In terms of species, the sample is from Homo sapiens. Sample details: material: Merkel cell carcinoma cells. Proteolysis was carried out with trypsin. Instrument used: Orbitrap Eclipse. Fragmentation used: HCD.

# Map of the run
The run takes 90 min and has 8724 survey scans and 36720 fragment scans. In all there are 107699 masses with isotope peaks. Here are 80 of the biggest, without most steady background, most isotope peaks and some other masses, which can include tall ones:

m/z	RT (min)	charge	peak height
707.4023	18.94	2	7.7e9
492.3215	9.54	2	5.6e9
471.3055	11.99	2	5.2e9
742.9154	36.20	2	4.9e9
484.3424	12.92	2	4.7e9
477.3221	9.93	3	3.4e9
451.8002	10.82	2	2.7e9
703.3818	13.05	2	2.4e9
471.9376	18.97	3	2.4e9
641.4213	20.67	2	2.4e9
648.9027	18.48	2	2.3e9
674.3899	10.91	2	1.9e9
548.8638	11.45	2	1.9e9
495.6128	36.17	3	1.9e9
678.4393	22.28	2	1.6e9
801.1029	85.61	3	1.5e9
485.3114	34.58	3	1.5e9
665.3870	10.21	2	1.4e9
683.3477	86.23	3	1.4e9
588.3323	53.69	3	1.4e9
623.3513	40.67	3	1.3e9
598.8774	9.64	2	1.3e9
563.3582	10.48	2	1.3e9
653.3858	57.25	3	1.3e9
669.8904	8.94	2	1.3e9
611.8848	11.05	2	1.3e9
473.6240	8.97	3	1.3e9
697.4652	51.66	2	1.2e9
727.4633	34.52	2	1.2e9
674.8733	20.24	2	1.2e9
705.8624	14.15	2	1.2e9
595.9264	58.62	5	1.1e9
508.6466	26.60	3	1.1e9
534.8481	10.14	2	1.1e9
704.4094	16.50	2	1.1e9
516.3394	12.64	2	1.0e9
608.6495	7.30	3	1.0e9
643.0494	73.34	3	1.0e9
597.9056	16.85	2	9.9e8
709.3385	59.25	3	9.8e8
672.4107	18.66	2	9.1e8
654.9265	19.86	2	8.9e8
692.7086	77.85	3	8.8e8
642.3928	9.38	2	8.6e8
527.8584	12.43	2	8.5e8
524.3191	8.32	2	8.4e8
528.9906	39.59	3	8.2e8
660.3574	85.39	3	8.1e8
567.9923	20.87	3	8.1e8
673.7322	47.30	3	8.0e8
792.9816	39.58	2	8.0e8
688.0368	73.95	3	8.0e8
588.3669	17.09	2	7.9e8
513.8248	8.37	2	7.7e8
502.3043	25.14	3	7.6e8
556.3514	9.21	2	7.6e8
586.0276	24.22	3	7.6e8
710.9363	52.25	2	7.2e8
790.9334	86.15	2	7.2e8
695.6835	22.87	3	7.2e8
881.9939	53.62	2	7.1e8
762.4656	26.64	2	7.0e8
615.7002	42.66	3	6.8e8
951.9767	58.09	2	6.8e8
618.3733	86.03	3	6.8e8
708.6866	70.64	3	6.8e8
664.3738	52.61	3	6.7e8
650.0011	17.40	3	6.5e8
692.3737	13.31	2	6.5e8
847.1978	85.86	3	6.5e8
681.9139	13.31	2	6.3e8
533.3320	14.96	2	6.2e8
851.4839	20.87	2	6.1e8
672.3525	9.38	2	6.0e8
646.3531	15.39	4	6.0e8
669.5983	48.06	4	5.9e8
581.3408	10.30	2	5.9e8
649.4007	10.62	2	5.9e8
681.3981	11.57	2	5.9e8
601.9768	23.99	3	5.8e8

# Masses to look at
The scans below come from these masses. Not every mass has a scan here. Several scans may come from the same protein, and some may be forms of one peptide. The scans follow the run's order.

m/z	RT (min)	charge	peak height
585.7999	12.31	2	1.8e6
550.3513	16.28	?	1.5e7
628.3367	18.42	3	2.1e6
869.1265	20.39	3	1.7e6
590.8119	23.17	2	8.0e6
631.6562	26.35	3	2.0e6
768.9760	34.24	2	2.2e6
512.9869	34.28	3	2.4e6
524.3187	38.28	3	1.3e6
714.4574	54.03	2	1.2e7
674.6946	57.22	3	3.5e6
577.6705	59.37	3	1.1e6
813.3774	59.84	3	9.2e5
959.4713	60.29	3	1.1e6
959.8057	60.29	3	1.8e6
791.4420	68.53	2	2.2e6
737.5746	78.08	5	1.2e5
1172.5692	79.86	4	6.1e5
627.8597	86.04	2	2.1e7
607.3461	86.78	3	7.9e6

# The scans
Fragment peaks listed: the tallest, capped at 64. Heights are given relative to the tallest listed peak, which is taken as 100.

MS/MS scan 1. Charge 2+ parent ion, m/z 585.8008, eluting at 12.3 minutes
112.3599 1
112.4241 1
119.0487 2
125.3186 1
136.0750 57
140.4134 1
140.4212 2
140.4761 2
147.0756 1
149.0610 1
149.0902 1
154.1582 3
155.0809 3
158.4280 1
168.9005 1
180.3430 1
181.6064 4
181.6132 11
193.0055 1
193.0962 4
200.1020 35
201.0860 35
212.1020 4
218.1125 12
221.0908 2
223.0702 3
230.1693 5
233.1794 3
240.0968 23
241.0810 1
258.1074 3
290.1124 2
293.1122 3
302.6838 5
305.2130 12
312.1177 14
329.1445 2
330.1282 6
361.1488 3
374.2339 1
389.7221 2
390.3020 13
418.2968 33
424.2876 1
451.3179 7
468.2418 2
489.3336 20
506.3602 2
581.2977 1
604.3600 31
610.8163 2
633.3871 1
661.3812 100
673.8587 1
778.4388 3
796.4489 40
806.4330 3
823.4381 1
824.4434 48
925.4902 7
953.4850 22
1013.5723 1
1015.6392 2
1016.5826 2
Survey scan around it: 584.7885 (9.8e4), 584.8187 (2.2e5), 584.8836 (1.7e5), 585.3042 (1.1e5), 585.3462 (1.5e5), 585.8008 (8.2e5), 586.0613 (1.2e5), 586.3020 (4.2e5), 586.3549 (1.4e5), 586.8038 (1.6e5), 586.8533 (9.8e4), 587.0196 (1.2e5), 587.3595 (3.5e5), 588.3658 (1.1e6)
Match: [TMTpro]-IADGYEQA
Certainty: 99%
Alternatives: none found
Source protein: T-complex protein 1 subunit epsilon (CCT5, P48643)
Annotated peaks:
136.0750 → imm Y
193.0962 → internal-GY-CO
200.1020 → y2-H2O
201.0860 → y2-NH3
218.1125 → y2
221.0908 → internal-GY
240.0968 → internal-EQ-H2O
258.1074 → internal-EQ
293.1122 → internal-YE
305.2130 → intact tag
329.1445 → y3-H2O
330.1282 → y3-NH3
390.3020 → a1
418.2968 → b1
489.3336 → b2
604.3600 → b3
633.3871 → a4
661.3812 → b4
796.4489 → a5
806.4330 → b5-H2O
824.4434 → b5
925.4902 → a6
953.4850 → b6

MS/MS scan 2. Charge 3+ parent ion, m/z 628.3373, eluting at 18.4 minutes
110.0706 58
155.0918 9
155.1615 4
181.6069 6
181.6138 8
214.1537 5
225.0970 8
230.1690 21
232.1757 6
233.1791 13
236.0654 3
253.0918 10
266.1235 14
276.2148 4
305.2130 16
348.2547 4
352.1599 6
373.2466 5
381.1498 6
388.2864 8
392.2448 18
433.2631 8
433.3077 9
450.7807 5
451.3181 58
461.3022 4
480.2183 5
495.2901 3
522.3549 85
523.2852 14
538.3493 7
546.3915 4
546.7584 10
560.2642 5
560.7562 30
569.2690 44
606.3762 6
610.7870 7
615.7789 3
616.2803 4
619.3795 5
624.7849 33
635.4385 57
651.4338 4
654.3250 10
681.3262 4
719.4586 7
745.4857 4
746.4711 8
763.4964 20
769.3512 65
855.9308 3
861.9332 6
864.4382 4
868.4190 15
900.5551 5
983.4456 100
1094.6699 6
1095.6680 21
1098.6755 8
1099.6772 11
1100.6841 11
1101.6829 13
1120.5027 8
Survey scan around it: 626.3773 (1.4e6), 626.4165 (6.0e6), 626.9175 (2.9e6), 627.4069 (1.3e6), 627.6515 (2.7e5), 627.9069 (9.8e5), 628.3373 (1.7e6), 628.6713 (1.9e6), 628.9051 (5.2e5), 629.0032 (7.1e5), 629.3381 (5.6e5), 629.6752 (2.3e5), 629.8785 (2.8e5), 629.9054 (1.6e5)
Match: [TMTpro]-SMMDVDHQIAK[TMTpro]
Certainty: 99%
Alternatives: none found
Source protein: T-complex protein 1 subunit epsilon (CCT5, P48643)
Annotated peaks:
110.0706 → imm H
225.0970 → internal-DH-CO
253.0918 → internal-DH
266.1235 → internal-HQ
305.2130 → intact tag
352.1599 → internal-VDH
381.1498 → internal-DHQ
392.2448 → b1
433.3077 → y1-H2O
450.7807 → y5²⁺
451.3181 → y1
480.2183 → internal-VDHQ
495.2901 → a2
522.3549 → y2
523.2852 → b2
560.7562 → b7²⁺
615.7789 → b8-H2O²⁺
616.2803 → b8-H2O²⁺ M+1
624.7849 → b8²⁺
635.4385 → y3
654.3250 → b3
681.3262 → b9²⁺
745.4857 → y4-H2O
746.4711 → y4-NH3
763.4964 → y4
769.3512 → b4
868.4190 → b5
900.5551 → y5
983.4456 → b6
1120.5027 → b7

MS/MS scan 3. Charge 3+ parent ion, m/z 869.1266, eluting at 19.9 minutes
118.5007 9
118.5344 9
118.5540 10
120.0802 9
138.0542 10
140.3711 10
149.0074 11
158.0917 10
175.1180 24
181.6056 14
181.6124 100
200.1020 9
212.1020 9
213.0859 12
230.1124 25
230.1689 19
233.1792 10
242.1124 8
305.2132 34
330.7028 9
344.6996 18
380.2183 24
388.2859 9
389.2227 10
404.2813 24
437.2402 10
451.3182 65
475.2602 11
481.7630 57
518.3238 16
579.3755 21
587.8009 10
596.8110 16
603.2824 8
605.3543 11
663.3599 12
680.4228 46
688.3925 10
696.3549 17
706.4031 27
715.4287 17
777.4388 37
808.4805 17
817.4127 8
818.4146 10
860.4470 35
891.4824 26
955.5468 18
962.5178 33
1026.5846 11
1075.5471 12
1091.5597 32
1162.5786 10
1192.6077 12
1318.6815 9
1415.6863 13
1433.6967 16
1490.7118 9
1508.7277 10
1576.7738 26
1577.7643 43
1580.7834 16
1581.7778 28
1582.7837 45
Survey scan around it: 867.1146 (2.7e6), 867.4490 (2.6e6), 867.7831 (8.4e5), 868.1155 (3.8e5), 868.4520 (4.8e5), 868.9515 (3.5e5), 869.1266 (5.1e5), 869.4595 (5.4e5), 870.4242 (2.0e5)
Match: [TMTpro]-VNSTANAETQATSAFQTQK[TMTpro]
Certainty: 99%
Alternatives: none found
Source protein: Retinoblastoma-associated protein (RB1, P06400)
Annotated peaks:
120.0802 → imm F
305.2132 → intact tag
404.2813 → b1
451.3182 → y1
518.3238 → b2
579.3755 → y2
605.3543 → b3
680.4228 → y3
688.3925 → b4-H2O
706.4031 → b4
777.4388 → b5
808.4805 → y4
891.4824 → b6
955.5468 → y5
962.5178 → b7
1026.5846 → y6
1091.5597 → b8
1192.6077 → b9

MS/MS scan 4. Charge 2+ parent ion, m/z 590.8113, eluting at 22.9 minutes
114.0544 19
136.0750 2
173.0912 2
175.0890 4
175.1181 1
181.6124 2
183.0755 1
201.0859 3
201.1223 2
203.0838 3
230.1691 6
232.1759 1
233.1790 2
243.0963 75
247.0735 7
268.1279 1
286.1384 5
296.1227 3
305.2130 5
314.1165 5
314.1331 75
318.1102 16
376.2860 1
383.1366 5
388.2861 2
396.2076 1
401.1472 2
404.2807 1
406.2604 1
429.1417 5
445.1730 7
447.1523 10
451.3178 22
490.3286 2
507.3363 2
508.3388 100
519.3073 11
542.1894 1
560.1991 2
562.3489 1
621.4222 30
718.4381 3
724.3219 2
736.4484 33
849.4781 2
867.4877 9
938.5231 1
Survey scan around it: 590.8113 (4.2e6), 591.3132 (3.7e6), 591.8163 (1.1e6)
Match: [Acetyl]-AEAMDLGK[TMTpro]
Certainty: 99%
Alternatives: none found
Source protein: Telomeric repeat-binding factor 2-interacting protein 1 (TERF2IP, Q9NYB0)
Annotated peaks:
114.0544 → b1
173.0912 → internal-EA-CO
175.0890 → internal-AM-CO
183.0755 → internal-EA-H2O
201.0859 → internal-EA
203.0838 → internal-AM
243.0963 → b2
247.0735 → internal-MD
286.1384 → a3
296.1227 → b3-H2O
305.2130 → intact tag
314.1331 → b3
318.1102 → internal-AMD
445.1730 → b4
447.1523 → internal-EAMD
451.3178 → y1
490.3286 → y2-H2O
508.3388 → y2
542.1894 → b5-H2O
560.1991 → b5
621.4222 → y3
718.4381 → y4-H2O
736.4484 → y4
849.4781 → y5-H2O
867.4877 → y5
938.5231 → y6

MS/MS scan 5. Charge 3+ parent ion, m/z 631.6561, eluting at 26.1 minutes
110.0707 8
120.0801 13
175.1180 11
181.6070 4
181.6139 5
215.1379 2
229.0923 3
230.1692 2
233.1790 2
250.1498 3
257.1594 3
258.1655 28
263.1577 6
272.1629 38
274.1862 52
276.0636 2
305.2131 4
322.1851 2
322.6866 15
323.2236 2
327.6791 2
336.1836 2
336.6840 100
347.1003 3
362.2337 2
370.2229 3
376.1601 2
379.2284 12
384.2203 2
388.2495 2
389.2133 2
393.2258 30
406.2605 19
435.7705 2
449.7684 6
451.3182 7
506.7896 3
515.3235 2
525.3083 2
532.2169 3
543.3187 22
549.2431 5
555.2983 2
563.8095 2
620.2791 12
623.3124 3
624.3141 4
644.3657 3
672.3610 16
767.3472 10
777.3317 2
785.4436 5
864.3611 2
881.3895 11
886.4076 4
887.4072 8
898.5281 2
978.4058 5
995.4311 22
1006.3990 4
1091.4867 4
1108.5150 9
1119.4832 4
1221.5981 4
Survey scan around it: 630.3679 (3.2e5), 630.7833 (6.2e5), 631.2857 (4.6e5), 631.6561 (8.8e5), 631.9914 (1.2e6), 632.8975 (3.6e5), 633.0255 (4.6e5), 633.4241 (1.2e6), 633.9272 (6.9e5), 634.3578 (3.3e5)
Match: [TMTpro]-THELLNNFAC[Carbamidomethyl]DVR
Certainty: 99%
Alternatives: none found
Source protein: Pseudouridylate synthase PUS7L (PUS7L, Q9H0K6)
Annotated peaks:
110.0707 → imm H
120.0801 → imm F
175.1180 → y1
229.0923 → internal-NN
257.1594 → y2-NH3
263.1577 → b2-H2O²⁺
272.1629 → b2²⁺
274.1862 → y2
276.0636 → internal-C[Carbamidomethyl]D
305.2131 → intact tag
327.6791 → b3-H2O²⁺
336.6840 → b3²⁺
347.1003 → internal-AC[Carbamidomethyl]D
376.1601 → internal-NNF
384.2203 → b4-H2O²⁺
389.2133 → y3
393.2258 → b4²⁺
406.2605 → b1
449.7684 → b5²⁺
506.7896 → b6²⁺
515.3235 → a2
525.3083 → b2-H2O
532.2169 → y4-NH3
543.3187 → b2
549.2431 → y4
555.2983 → b7-NH3²⁺
563.8095 → b7²⁺
620.2791 → y5
644.3657 → a3
672.3610 → b3
767.3472 → y6
785.4436 → b4
864.3611 → y7-NH3
881.3895 → y7
898.5281 → b5
978.4058 → y8-NH3
995.4311 → y8
1091.4867 → y9-NH3
1108.5150 → y9
1221.5981 → y10

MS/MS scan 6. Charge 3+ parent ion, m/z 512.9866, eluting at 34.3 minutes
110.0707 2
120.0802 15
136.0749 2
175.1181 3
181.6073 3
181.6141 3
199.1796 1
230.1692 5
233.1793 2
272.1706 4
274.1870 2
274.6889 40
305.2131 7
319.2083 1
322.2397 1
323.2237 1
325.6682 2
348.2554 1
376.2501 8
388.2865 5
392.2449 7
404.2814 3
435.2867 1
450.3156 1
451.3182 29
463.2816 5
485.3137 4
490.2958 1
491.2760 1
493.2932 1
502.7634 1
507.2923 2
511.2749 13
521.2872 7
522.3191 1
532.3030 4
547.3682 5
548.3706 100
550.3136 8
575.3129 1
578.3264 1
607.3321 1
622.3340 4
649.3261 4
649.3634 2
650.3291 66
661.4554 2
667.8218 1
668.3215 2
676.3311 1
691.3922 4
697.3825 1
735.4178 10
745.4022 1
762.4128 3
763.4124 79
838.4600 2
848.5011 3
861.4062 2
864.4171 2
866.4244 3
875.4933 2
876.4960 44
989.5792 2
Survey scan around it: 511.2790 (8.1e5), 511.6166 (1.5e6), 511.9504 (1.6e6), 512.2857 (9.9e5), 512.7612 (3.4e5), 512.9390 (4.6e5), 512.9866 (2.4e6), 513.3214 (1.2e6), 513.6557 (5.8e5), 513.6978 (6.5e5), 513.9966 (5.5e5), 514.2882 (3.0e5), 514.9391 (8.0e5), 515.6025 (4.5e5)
Match: [TMTpro]-SEEILIPK[TMTpro]
Certainty: 99%
Alternatives: none found
Source protein: Zinc finger CCCH domain-containing protein 7A (ZC3H7A, Q8IWR0)
Annotated peaks:
274.6889 → y2²⁺
305.2131 → intact tag
392.2449 → b1
451.3182 → y1
493.2932 → a2
521.2872 → b2
548.3706 → y2
622.3340 → a3
650.3291 → b3
661.4554 → y3
735.4178 → a4
745.4022 → b4-H2O
763.4124 → b4
848.5011 → a5
876.4960 → b5
989.5792 → b6

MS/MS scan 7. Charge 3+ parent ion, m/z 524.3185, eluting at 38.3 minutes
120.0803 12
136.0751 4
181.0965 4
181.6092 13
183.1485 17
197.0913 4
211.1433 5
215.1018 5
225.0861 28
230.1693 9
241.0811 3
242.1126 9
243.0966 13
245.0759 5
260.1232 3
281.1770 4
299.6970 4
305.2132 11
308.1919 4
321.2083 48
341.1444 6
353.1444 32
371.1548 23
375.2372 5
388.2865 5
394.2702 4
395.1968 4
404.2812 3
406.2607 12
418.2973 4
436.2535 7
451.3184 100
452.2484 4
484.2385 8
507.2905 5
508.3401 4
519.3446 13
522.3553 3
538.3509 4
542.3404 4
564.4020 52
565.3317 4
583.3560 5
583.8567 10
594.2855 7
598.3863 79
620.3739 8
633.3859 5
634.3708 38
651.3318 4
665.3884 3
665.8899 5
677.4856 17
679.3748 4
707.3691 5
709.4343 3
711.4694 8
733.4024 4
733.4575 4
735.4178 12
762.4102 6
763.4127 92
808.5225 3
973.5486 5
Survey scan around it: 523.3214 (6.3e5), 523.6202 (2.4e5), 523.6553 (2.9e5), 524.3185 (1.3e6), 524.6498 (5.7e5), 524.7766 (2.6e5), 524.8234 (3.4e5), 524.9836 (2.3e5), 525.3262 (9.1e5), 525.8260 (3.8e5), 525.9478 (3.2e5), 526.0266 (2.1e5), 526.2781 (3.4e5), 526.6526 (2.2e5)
Match: [TMTpro]-TIDEPIFK[TMTpro]
Certainty: 90%
Alternatives: none found
Source protein: Pseudouridylate synthase PUS7L (PUS7L, Q9H0K6)
Annotated peaks:
120.0803 → imm F
183.1485 → internal-PI-CO
211.1433 → internal-PI
245.0759 → internal-DE
299.6970 → y2²⁺
305.2132 → intact tag
406.2607 → b1
451.3184 → y1
519.3446 → b2
598.3863 → y2
634.3708 → b3
711.4694 → y3
735.4178 → a4
763.4127 → b4
808.5225 → y4
973.5486 → b6

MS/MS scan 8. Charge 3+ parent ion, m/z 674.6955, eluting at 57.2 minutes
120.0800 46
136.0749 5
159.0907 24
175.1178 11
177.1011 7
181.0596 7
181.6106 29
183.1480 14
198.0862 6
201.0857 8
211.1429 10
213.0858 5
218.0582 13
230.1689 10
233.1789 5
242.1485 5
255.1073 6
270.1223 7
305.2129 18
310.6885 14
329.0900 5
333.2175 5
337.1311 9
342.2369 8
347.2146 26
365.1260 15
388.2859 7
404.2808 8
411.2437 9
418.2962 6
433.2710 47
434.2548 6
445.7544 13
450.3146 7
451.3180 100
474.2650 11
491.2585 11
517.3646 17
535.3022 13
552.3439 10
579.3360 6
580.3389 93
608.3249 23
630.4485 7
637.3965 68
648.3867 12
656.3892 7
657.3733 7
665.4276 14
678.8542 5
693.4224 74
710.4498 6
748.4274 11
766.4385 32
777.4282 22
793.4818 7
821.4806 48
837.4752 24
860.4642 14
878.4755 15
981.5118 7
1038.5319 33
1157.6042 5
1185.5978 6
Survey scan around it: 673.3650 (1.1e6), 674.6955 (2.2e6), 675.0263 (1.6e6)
Match: [TMTpro]-QFIQC[Carbamidomethyl]GFAEWK[TMTpro]
Certainty: 99%
Alternatives: none found
Source protein: Centrosomal protein of 44 kDa (CEP44, Q9C0F1)
Annotated peaks:
120.0800 → imm F
159.0907 → imm W
201.0857 → internal-AE
218.0582 → internal-C[Carbamidomethyl]G
242.1485 → internal-IQ
305.2129 → intact tag
310.6885 → y2-NH3²⁺
365.1260 → internal-C[Carbamidomethyl]GF
433.2710 → b1
451.3180 → y1
552.3439 → a2
580.3389 → b2
637.3965 → y2
665.4276 → a3
693.4224 → b3
748.4274 → y3-H2O
766.4385 → y3
793.4818 → a4
821.4806 → b4
837.4752 → y4
981.5118 → b5
1038.5319 → b6
1157.6042 → a7
1185.5978 → b7

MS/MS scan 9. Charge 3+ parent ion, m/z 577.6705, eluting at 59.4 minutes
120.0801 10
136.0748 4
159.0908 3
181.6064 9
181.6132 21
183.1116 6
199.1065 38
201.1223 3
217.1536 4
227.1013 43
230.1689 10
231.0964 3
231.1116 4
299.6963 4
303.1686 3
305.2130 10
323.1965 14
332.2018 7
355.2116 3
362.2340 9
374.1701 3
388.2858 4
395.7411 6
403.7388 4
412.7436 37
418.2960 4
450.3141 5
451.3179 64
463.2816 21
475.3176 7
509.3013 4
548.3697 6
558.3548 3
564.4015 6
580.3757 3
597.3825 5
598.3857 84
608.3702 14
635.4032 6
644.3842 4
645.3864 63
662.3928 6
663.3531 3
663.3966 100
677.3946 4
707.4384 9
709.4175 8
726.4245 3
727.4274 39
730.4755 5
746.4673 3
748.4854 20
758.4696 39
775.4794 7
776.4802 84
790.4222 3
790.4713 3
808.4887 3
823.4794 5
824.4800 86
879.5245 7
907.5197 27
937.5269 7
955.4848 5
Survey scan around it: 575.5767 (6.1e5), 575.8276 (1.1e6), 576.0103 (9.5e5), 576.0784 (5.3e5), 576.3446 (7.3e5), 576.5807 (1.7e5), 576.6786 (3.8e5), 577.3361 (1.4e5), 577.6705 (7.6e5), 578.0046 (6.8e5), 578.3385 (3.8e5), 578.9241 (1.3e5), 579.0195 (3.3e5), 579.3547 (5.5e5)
Match: [TMTpro]-GTLSLMPEFK[TMTpro]
Certainty: 99%
Alternatives: none found
Source protein: Pseudouridylate synthase PUS7L (PUS7L, Q9H0K6)
Annotated peaks:
120.0801 → imm F
183.1116 → internal-LS-H2O
199.1065 → internal-PE-CO
201.1223 → internal-LS
227.1013 → internal-PE
299.6963 → y2²⁺
305.2130 → intact tag
355.2116 → y3-H2O²⁺
362.2340 → b1
374.1701 → internal-PEF
403.7388 → y4-H2O²⁺
412.7436 → y4²⁺
451.3179 → y1
463.2816 → b2
548.3697 → a3
558.3548 → b3-H2O
580.3757 → y2-H2O
598.3857 → y2
635.4032 → a4
645.3864 → b4-H2O
663.3966 → b4
709.4175 → y3-H2O
727.4274 → y3
748.4854 → a5
758.4696 → b5-H2O
776.4802 → b5
824.4800 → y4
879.5245 → a6
907.5197 → b6

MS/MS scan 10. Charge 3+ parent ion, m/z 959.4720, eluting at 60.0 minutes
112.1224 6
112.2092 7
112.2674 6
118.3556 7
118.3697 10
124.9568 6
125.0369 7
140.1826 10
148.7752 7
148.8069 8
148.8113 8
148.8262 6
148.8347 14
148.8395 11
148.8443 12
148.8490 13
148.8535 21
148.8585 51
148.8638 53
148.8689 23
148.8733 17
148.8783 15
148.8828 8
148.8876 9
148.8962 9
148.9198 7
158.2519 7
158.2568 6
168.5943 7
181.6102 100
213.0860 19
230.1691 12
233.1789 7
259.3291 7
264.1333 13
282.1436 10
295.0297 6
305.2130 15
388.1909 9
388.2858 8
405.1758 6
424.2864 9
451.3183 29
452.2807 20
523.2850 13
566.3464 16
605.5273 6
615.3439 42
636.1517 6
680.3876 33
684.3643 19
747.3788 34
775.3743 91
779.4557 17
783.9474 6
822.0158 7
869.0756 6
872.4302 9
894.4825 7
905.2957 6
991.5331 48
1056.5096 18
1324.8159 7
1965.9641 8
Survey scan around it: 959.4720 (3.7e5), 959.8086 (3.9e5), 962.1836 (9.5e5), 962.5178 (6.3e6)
Match: [TMTpro]-FYC[Carbamidomethyl]PPSLQMDDNLPDVNDK[TMTpro]
Certainty: 99%
Alternatives: none found
Source protein: Zinc finger protein 800 (ZNF800, Q2TB10)
Annotated peaks:
264.1333 → internal-PPS-H2O
282.1436 → internal-PPS
305.2130 → intact tag
424.2864 → a1
451.3183 → y1
452.2807 → b1
523.2850 → internal-PPSLQ
566.3464 → y2
615.3439 → b2
680.3876 → y3
747.3788 → a3
775.3743 → b3
779.4557 → y4
872.4302 → b4
894.4825 → y5
991.5331 → y6
1056.5096 → b6

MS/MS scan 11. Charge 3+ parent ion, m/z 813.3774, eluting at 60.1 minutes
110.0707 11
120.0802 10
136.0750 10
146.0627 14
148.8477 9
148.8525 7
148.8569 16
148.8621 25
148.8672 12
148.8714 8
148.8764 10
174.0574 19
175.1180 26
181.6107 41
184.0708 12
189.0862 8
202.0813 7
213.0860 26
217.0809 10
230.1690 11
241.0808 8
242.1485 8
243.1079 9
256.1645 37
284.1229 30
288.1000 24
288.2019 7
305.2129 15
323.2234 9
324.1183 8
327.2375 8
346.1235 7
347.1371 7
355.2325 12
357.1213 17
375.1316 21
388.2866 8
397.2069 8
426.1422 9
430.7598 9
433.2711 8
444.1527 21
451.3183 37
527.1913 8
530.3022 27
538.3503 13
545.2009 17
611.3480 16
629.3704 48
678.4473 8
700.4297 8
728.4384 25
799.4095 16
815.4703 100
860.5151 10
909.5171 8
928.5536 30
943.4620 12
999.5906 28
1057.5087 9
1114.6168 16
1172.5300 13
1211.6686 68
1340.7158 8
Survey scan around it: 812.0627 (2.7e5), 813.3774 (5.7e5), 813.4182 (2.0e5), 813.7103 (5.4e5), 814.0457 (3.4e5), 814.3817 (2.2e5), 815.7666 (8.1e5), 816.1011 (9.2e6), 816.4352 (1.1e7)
Match: [Acetyl]-MNSSTSTMSEEPDALSVVNQLR
Certainty: 99%
Alternatives: none found
Source protein: Armadillo repeat-containing protein 1 (ARMC1, Q9NVT9)
Annotated peaks:
146.0627 → a1
174.0574 → b1
175.1180 → y1
184.0708 → internal-NS-H2O
189.0862 → internal-ST
202.0813 → internal-NS
213.0860 → internal-PD
217.0809 → internal-SE
242.1485 → internal-QL
243.1079 → internal-NQ
284.1229 → internal-PDA
288.1000 → b2
288.2019 → y2
346.1235 → internal-SEE
347.1371 → a3
357.1213 → b3-H2O
375.1316 → b3
397.2069 → internal-PDAL
444.1527 → b4-H2O
530.3022 → y4
545.2009 → b5-H2O
629.3704 → y5
728.4384 → y6
815.4703 → y7
928.5536 → y8
999.5906 → y9
1114.6168 → y10
1211.6686 → y11
1340.7158 → y12

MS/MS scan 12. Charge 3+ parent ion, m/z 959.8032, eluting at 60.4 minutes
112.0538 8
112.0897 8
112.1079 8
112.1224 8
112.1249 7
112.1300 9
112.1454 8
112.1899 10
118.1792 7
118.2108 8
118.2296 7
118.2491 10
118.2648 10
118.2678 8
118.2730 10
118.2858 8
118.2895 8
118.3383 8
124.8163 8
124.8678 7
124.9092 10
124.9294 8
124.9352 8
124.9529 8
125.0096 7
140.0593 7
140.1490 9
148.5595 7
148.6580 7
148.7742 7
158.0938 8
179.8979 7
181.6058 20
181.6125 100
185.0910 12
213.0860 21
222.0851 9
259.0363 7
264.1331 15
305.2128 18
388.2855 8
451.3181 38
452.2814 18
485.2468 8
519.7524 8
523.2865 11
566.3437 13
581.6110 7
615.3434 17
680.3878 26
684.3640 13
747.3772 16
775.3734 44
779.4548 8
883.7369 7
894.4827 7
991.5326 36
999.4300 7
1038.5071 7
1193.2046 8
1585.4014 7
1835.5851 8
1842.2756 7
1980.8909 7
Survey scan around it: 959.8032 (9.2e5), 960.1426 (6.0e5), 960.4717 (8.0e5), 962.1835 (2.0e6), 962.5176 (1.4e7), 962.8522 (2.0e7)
Match: [TMTpro]-FYC[Carbamidomethyl]PPSLQMDDNLPDVNDK[TMTpro] at M+1
Certainty: 60%
Alternatives: [TMTpro]-FYC[Carbamidomethyl]PPSLQMDDN[Deamidated]LPDVNDK[TMTpro] (30%); [TMTpro]-FYC[Carbamidomethyl]PPSLQ[Deamidated]MDDNLPDVNDK[TMTpro] (10%)
Source protein: Zinc finger protein 800 (ZNF800, Q2TB10)
Annotated peaks for the first candidate:
305.2128 → intact tag
451.3181 → y1
452.2814 → b1
523.2865 → internal-PPSLQ
566.3437 → y2
615.3434 → b2
680.3878 → y3
747.3772 → a3
775.3734 → b3
779.4548 → y4
894.4827 → y5
991.5326 → y6
1038.5071 → b6-H2O

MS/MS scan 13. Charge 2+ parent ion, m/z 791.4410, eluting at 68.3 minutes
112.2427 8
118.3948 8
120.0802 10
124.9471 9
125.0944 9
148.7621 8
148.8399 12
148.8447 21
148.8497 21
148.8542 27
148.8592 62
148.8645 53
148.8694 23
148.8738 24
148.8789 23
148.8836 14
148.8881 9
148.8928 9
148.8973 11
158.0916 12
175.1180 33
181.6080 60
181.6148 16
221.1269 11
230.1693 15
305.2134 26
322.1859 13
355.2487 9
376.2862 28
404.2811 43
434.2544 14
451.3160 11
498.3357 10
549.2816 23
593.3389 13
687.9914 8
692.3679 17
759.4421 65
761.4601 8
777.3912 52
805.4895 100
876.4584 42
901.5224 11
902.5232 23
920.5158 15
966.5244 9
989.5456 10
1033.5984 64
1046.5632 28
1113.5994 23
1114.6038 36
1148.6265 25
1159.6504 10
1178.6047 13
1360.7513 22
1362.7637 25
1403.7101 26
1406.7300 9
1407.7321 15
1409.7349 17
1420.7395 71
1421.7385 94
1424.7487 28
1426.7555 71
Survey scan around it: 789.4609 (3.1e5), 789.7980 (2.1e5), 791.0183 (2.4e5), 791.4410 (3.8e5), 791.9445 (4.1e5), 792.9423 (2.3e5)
Match: [TMTpro]-EDLDVLGLTFR
Certainty: 50%
Alternatives: [TMTpro]-EDIDVIGLTFR (50%)
Source protein: S-arrestin (SAG, P10523) (or a close relative)
Annotated peaks for the first candidate:
120.0802 → imm F
158.0916 → y1-NH3
175.1180 → y1
305.2134 → intact tag
322.1859 → y2
434.2544 → b1
549.2816 → b2
593.3389 → y5
777.3912 → b4
805.4895 → y7
876.4584 → b5
920.5158 → y8
989.5456 → b6
1033.5984 → y9
1046.5632 → b7
1148.6265 → y10
1159.6504 → b8

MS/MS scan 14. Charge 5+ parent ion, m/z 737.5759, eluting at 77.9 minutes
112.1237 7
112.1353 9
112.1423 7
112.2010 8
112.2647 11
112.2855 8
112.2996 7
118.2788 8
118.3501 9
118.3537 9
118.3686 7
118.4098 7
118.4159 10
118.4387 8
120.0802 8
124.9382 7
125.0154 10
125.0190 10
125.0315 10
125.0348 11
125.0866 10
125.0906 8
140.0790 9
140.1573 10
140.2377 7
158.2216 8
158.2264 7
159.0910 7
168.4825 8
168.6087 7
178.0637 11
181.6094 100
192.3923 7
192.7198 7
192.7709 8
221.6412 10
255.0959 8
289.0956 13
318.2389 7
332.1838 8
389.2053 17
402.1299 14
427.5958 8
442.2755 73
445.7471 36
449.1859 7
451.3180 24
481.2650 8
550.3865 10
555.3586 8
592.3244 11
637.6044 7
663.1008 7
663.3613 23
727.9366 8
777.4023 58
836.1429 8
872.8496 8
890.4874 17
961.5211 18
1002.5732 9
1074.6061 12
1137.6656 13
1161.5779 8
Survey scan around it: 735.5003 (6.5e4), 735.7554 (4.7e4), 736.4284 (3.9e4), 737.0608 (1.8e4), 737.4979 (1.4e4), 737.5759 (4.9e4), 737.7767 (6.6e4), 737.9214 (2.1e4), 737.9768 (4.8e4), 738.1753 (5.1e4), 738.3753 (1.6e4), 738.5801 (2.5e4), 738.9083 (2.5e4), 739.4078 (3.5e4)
Match: [TMTpro]-ETGANLAIC[Carbamidomethyl]QWGFDDEANHLLLQNNLPAVR
Certainty: 90%
Alternatives: none found
Source protein: T-complex protein 1 subunit epsilon (CCT5, P48643)
Annotated peaks:
120.0802 → imm F
159.0910 → imm W
221.6412 → y4²⁺
442.2755 → y4
555.3586 → y5
592.3244 → b3
663.3613 → b4
777.4023 → b5
890.4874 → b6
961.5211 → b7
1074.6061 → b8
1137.6656 → y10
1161.5779 → y20²⁺

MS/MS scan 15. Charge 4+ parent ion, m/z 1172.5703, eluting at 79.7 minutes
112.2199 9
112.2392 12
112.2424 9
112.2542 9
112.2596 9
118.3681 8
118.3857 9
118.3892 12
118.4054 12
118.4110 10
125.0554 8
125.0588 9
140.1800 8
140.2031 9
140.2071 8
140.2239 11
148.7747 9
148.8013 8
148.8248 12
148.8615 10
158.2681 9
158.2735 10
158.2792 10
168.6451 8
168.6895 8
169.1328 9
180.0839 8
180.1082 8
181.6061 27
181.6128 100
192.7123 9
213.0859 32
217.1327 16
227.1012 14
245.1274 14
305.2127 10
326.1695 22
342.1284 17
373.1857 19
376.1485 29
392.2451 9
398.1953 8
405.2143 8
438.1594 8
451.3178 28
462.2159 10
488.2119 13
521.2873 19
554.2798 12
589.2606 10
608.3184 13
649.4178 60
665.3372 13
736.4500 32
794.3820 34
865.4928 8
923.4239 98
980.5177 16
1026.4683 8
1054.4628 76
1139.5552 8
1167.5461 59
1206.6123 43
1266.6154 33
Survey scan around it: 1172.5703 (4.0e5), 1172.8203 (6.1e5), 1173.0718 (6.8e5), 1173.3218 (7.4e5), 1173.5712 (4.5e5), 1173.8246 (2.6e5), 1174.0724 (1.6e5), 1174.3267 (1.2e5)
Match: [TMTpro]-SESGEEMLVPFQDTPVEVEQNTELPDYLPEDESPTK[TMTpro]
Certainty: 90%
Alternatives: none found
Source protein: Armadillo repeat-containing protein 1 (ARMC1, Q9NVT9)
Annotated peaks:
213.0859 → internal-PD
217.1327 → internal-PF-CO
227.1012 → internal-PE
245.1274 → internal-PF
305.2127 → intact tag
326.1695 → internal-PVE
342.1284 → internal-PED
373.1857 → internal-PFQ
376.1485 → internal-PDY
392.2451 → b1
451.3178 → y1
488.2119 → internal-PFQD
521.2873 → b2
554.2798 → internal-PVEVE
589.2606 → internal-PFQDT
608.3184 → b3
649.4178 → y3
665.3372 → b4
736.4500 → y4
794.3820 → b5
865.4928 → y5
923.4239 → b6
980.5177 → y6
1026.4683 → a7
1054.4628 → b7
1139.5552 → a8
1167.5461 → b8
1206.6123 → y8
1266.6154 → b9

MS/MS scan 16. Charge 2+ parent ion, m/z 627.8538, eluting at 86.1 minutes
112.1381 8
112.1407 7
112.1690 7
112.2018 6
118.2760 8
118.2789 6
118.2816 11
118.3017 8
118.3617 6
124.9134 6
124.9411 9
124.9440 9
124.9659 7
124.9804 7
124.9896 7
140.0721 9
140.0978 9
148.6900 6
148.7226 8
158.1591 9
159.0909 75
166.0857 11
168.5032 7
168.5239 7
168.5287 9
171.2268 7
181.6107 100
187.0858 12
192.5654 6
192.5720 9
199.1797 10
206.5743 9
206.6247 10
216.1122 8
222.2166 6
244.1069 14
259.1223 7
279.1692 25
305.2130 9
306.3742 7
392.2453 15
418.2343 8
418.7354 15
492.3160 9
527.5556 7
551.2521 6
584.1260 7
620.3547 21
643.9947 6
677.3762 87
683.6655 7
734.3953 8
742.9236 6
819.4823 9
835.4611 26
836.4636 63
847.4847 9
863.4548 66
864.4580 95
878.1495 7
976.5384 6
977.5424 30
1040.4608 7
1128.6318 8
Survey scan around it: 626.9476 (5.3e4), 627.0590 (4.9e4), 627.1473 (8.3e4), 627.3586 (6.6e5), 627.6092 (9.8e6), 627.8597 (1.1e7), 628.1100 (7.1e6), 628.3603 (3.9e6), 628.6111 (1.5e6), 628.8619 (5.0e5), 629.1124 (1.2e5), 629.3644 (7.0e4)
Match: [TMTpro]-SVEGWILF
Certainty: 98%
Alternatives: none found
Source protein: RNA-binding protein 8A (RBM8A, Q9Y5S9)
Annotated peaks:
159.0909 → imm W
166.0857 → y1
279.1692 → y2
305.2130 → intact tag
392.2453 → b1
620.3547 → b3
677.3762 → b4
835.4611 → a5
863.4548 → b5
976.5384 → b6

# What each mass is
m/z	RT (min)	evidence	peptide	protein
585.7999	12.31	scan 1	[TMTpro]-IADGYEQA	CCT5
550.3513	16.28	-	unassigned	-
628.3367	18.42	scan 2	[TMTpro]-SMMDVDHQIAK[TMTpro]	CCT5
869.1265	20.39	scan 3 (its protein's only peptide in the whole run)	[TMTpro]-VNSTANAETQATSAFQTQK[TMTpro]	RB1 (rests on one peptide)
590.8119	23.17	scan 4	[Acetyl]-AEAMDLGK[TMTpro]	TERF2IP
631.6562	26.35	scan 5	[TMTpro]-THELLNNFAC[Carbamidomethyl]DVR	PUS7L
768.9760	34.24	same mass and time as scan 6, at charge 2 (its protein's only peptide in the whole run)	[TMTpro]-SEEILIPK[TMTpro]	ZC3H7A (rests on one peptide)
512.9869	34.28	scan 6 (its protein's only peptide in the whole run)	[TMTpro]-SEEILIPK[TMTpro]	ZC3H7A (rests on one peptide)
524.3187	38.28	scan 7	[TMTpro]-TIDEPIFK[TMTpro]	PUS7L
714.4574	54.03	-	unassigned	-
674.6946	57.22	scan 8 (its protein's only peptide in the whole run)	[TMTpro]-QFIQC[Carbamidomethyl]GFAEWK[TMTpro]	CEP44 (rests on one peptide)
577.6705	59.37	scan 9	[TMTpro]-GTLSLMPEFK[TMTpro]	PUS7L
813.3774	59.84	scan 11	[Acetyl]-MNSSTSTMSEEPDALSVVNQLR	ARMC1
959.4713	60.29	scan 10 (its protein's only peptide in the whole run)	[TMTpro]-FYC[Carbamidomethyl]PPSLQMDDNLPDVNDK[TMTpro]	ZNF800 (rests on one peptide)
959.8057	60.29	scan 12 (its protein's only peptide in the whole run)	[TMTpro]-FYC[Carbamidomethyl]PPSLQMDDNLPDVNDK[TMTpro] at M+1 (uncertain)	ZNF800 (rests on one peptide)
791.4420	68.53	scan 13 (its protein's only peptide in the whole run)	[TMTpro]-EDLDVLGLTFR (I or L uncertain)	SAG (or a close relative) (rests on one peptide)
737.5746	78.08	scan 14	[TMTpro]-ETGANLAIC[Carbamidomethyl]QWGFDDEANHLLLQNNLPAVR	CCT5
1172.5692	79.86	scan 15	[TMTpro]-SESGEEMLVPFQDTPVEVEQNTELPDYLPEDESPTK[TMTpro]	ARMC1
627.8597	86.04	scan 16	[TMTpro]-SVEGWILF	RBM8A
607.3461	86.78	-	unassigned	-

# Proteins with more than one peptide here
- Scans 1, 2 and 14: 3 peptides of T-complex protein 1 subunit epsilon (CCT5, P48643). These scans cover residues 79-89, 133-140 and 294-323 of its 541 residues.
- Scans 5, 7 and 9: 3 peptides of Pseudouridylate synthase PUS7L (PUS7L, Q9H0K6). These scans cover residues 49-56, 133-145 and 486-495 of its 701 residues.
- Scans 11 and 15: 2 peptides of Armadillo repeat-containing protein 1 (ARMC1, Q9NVT9). These scans cover residues 1-22 and 214-249 of its 282 residues.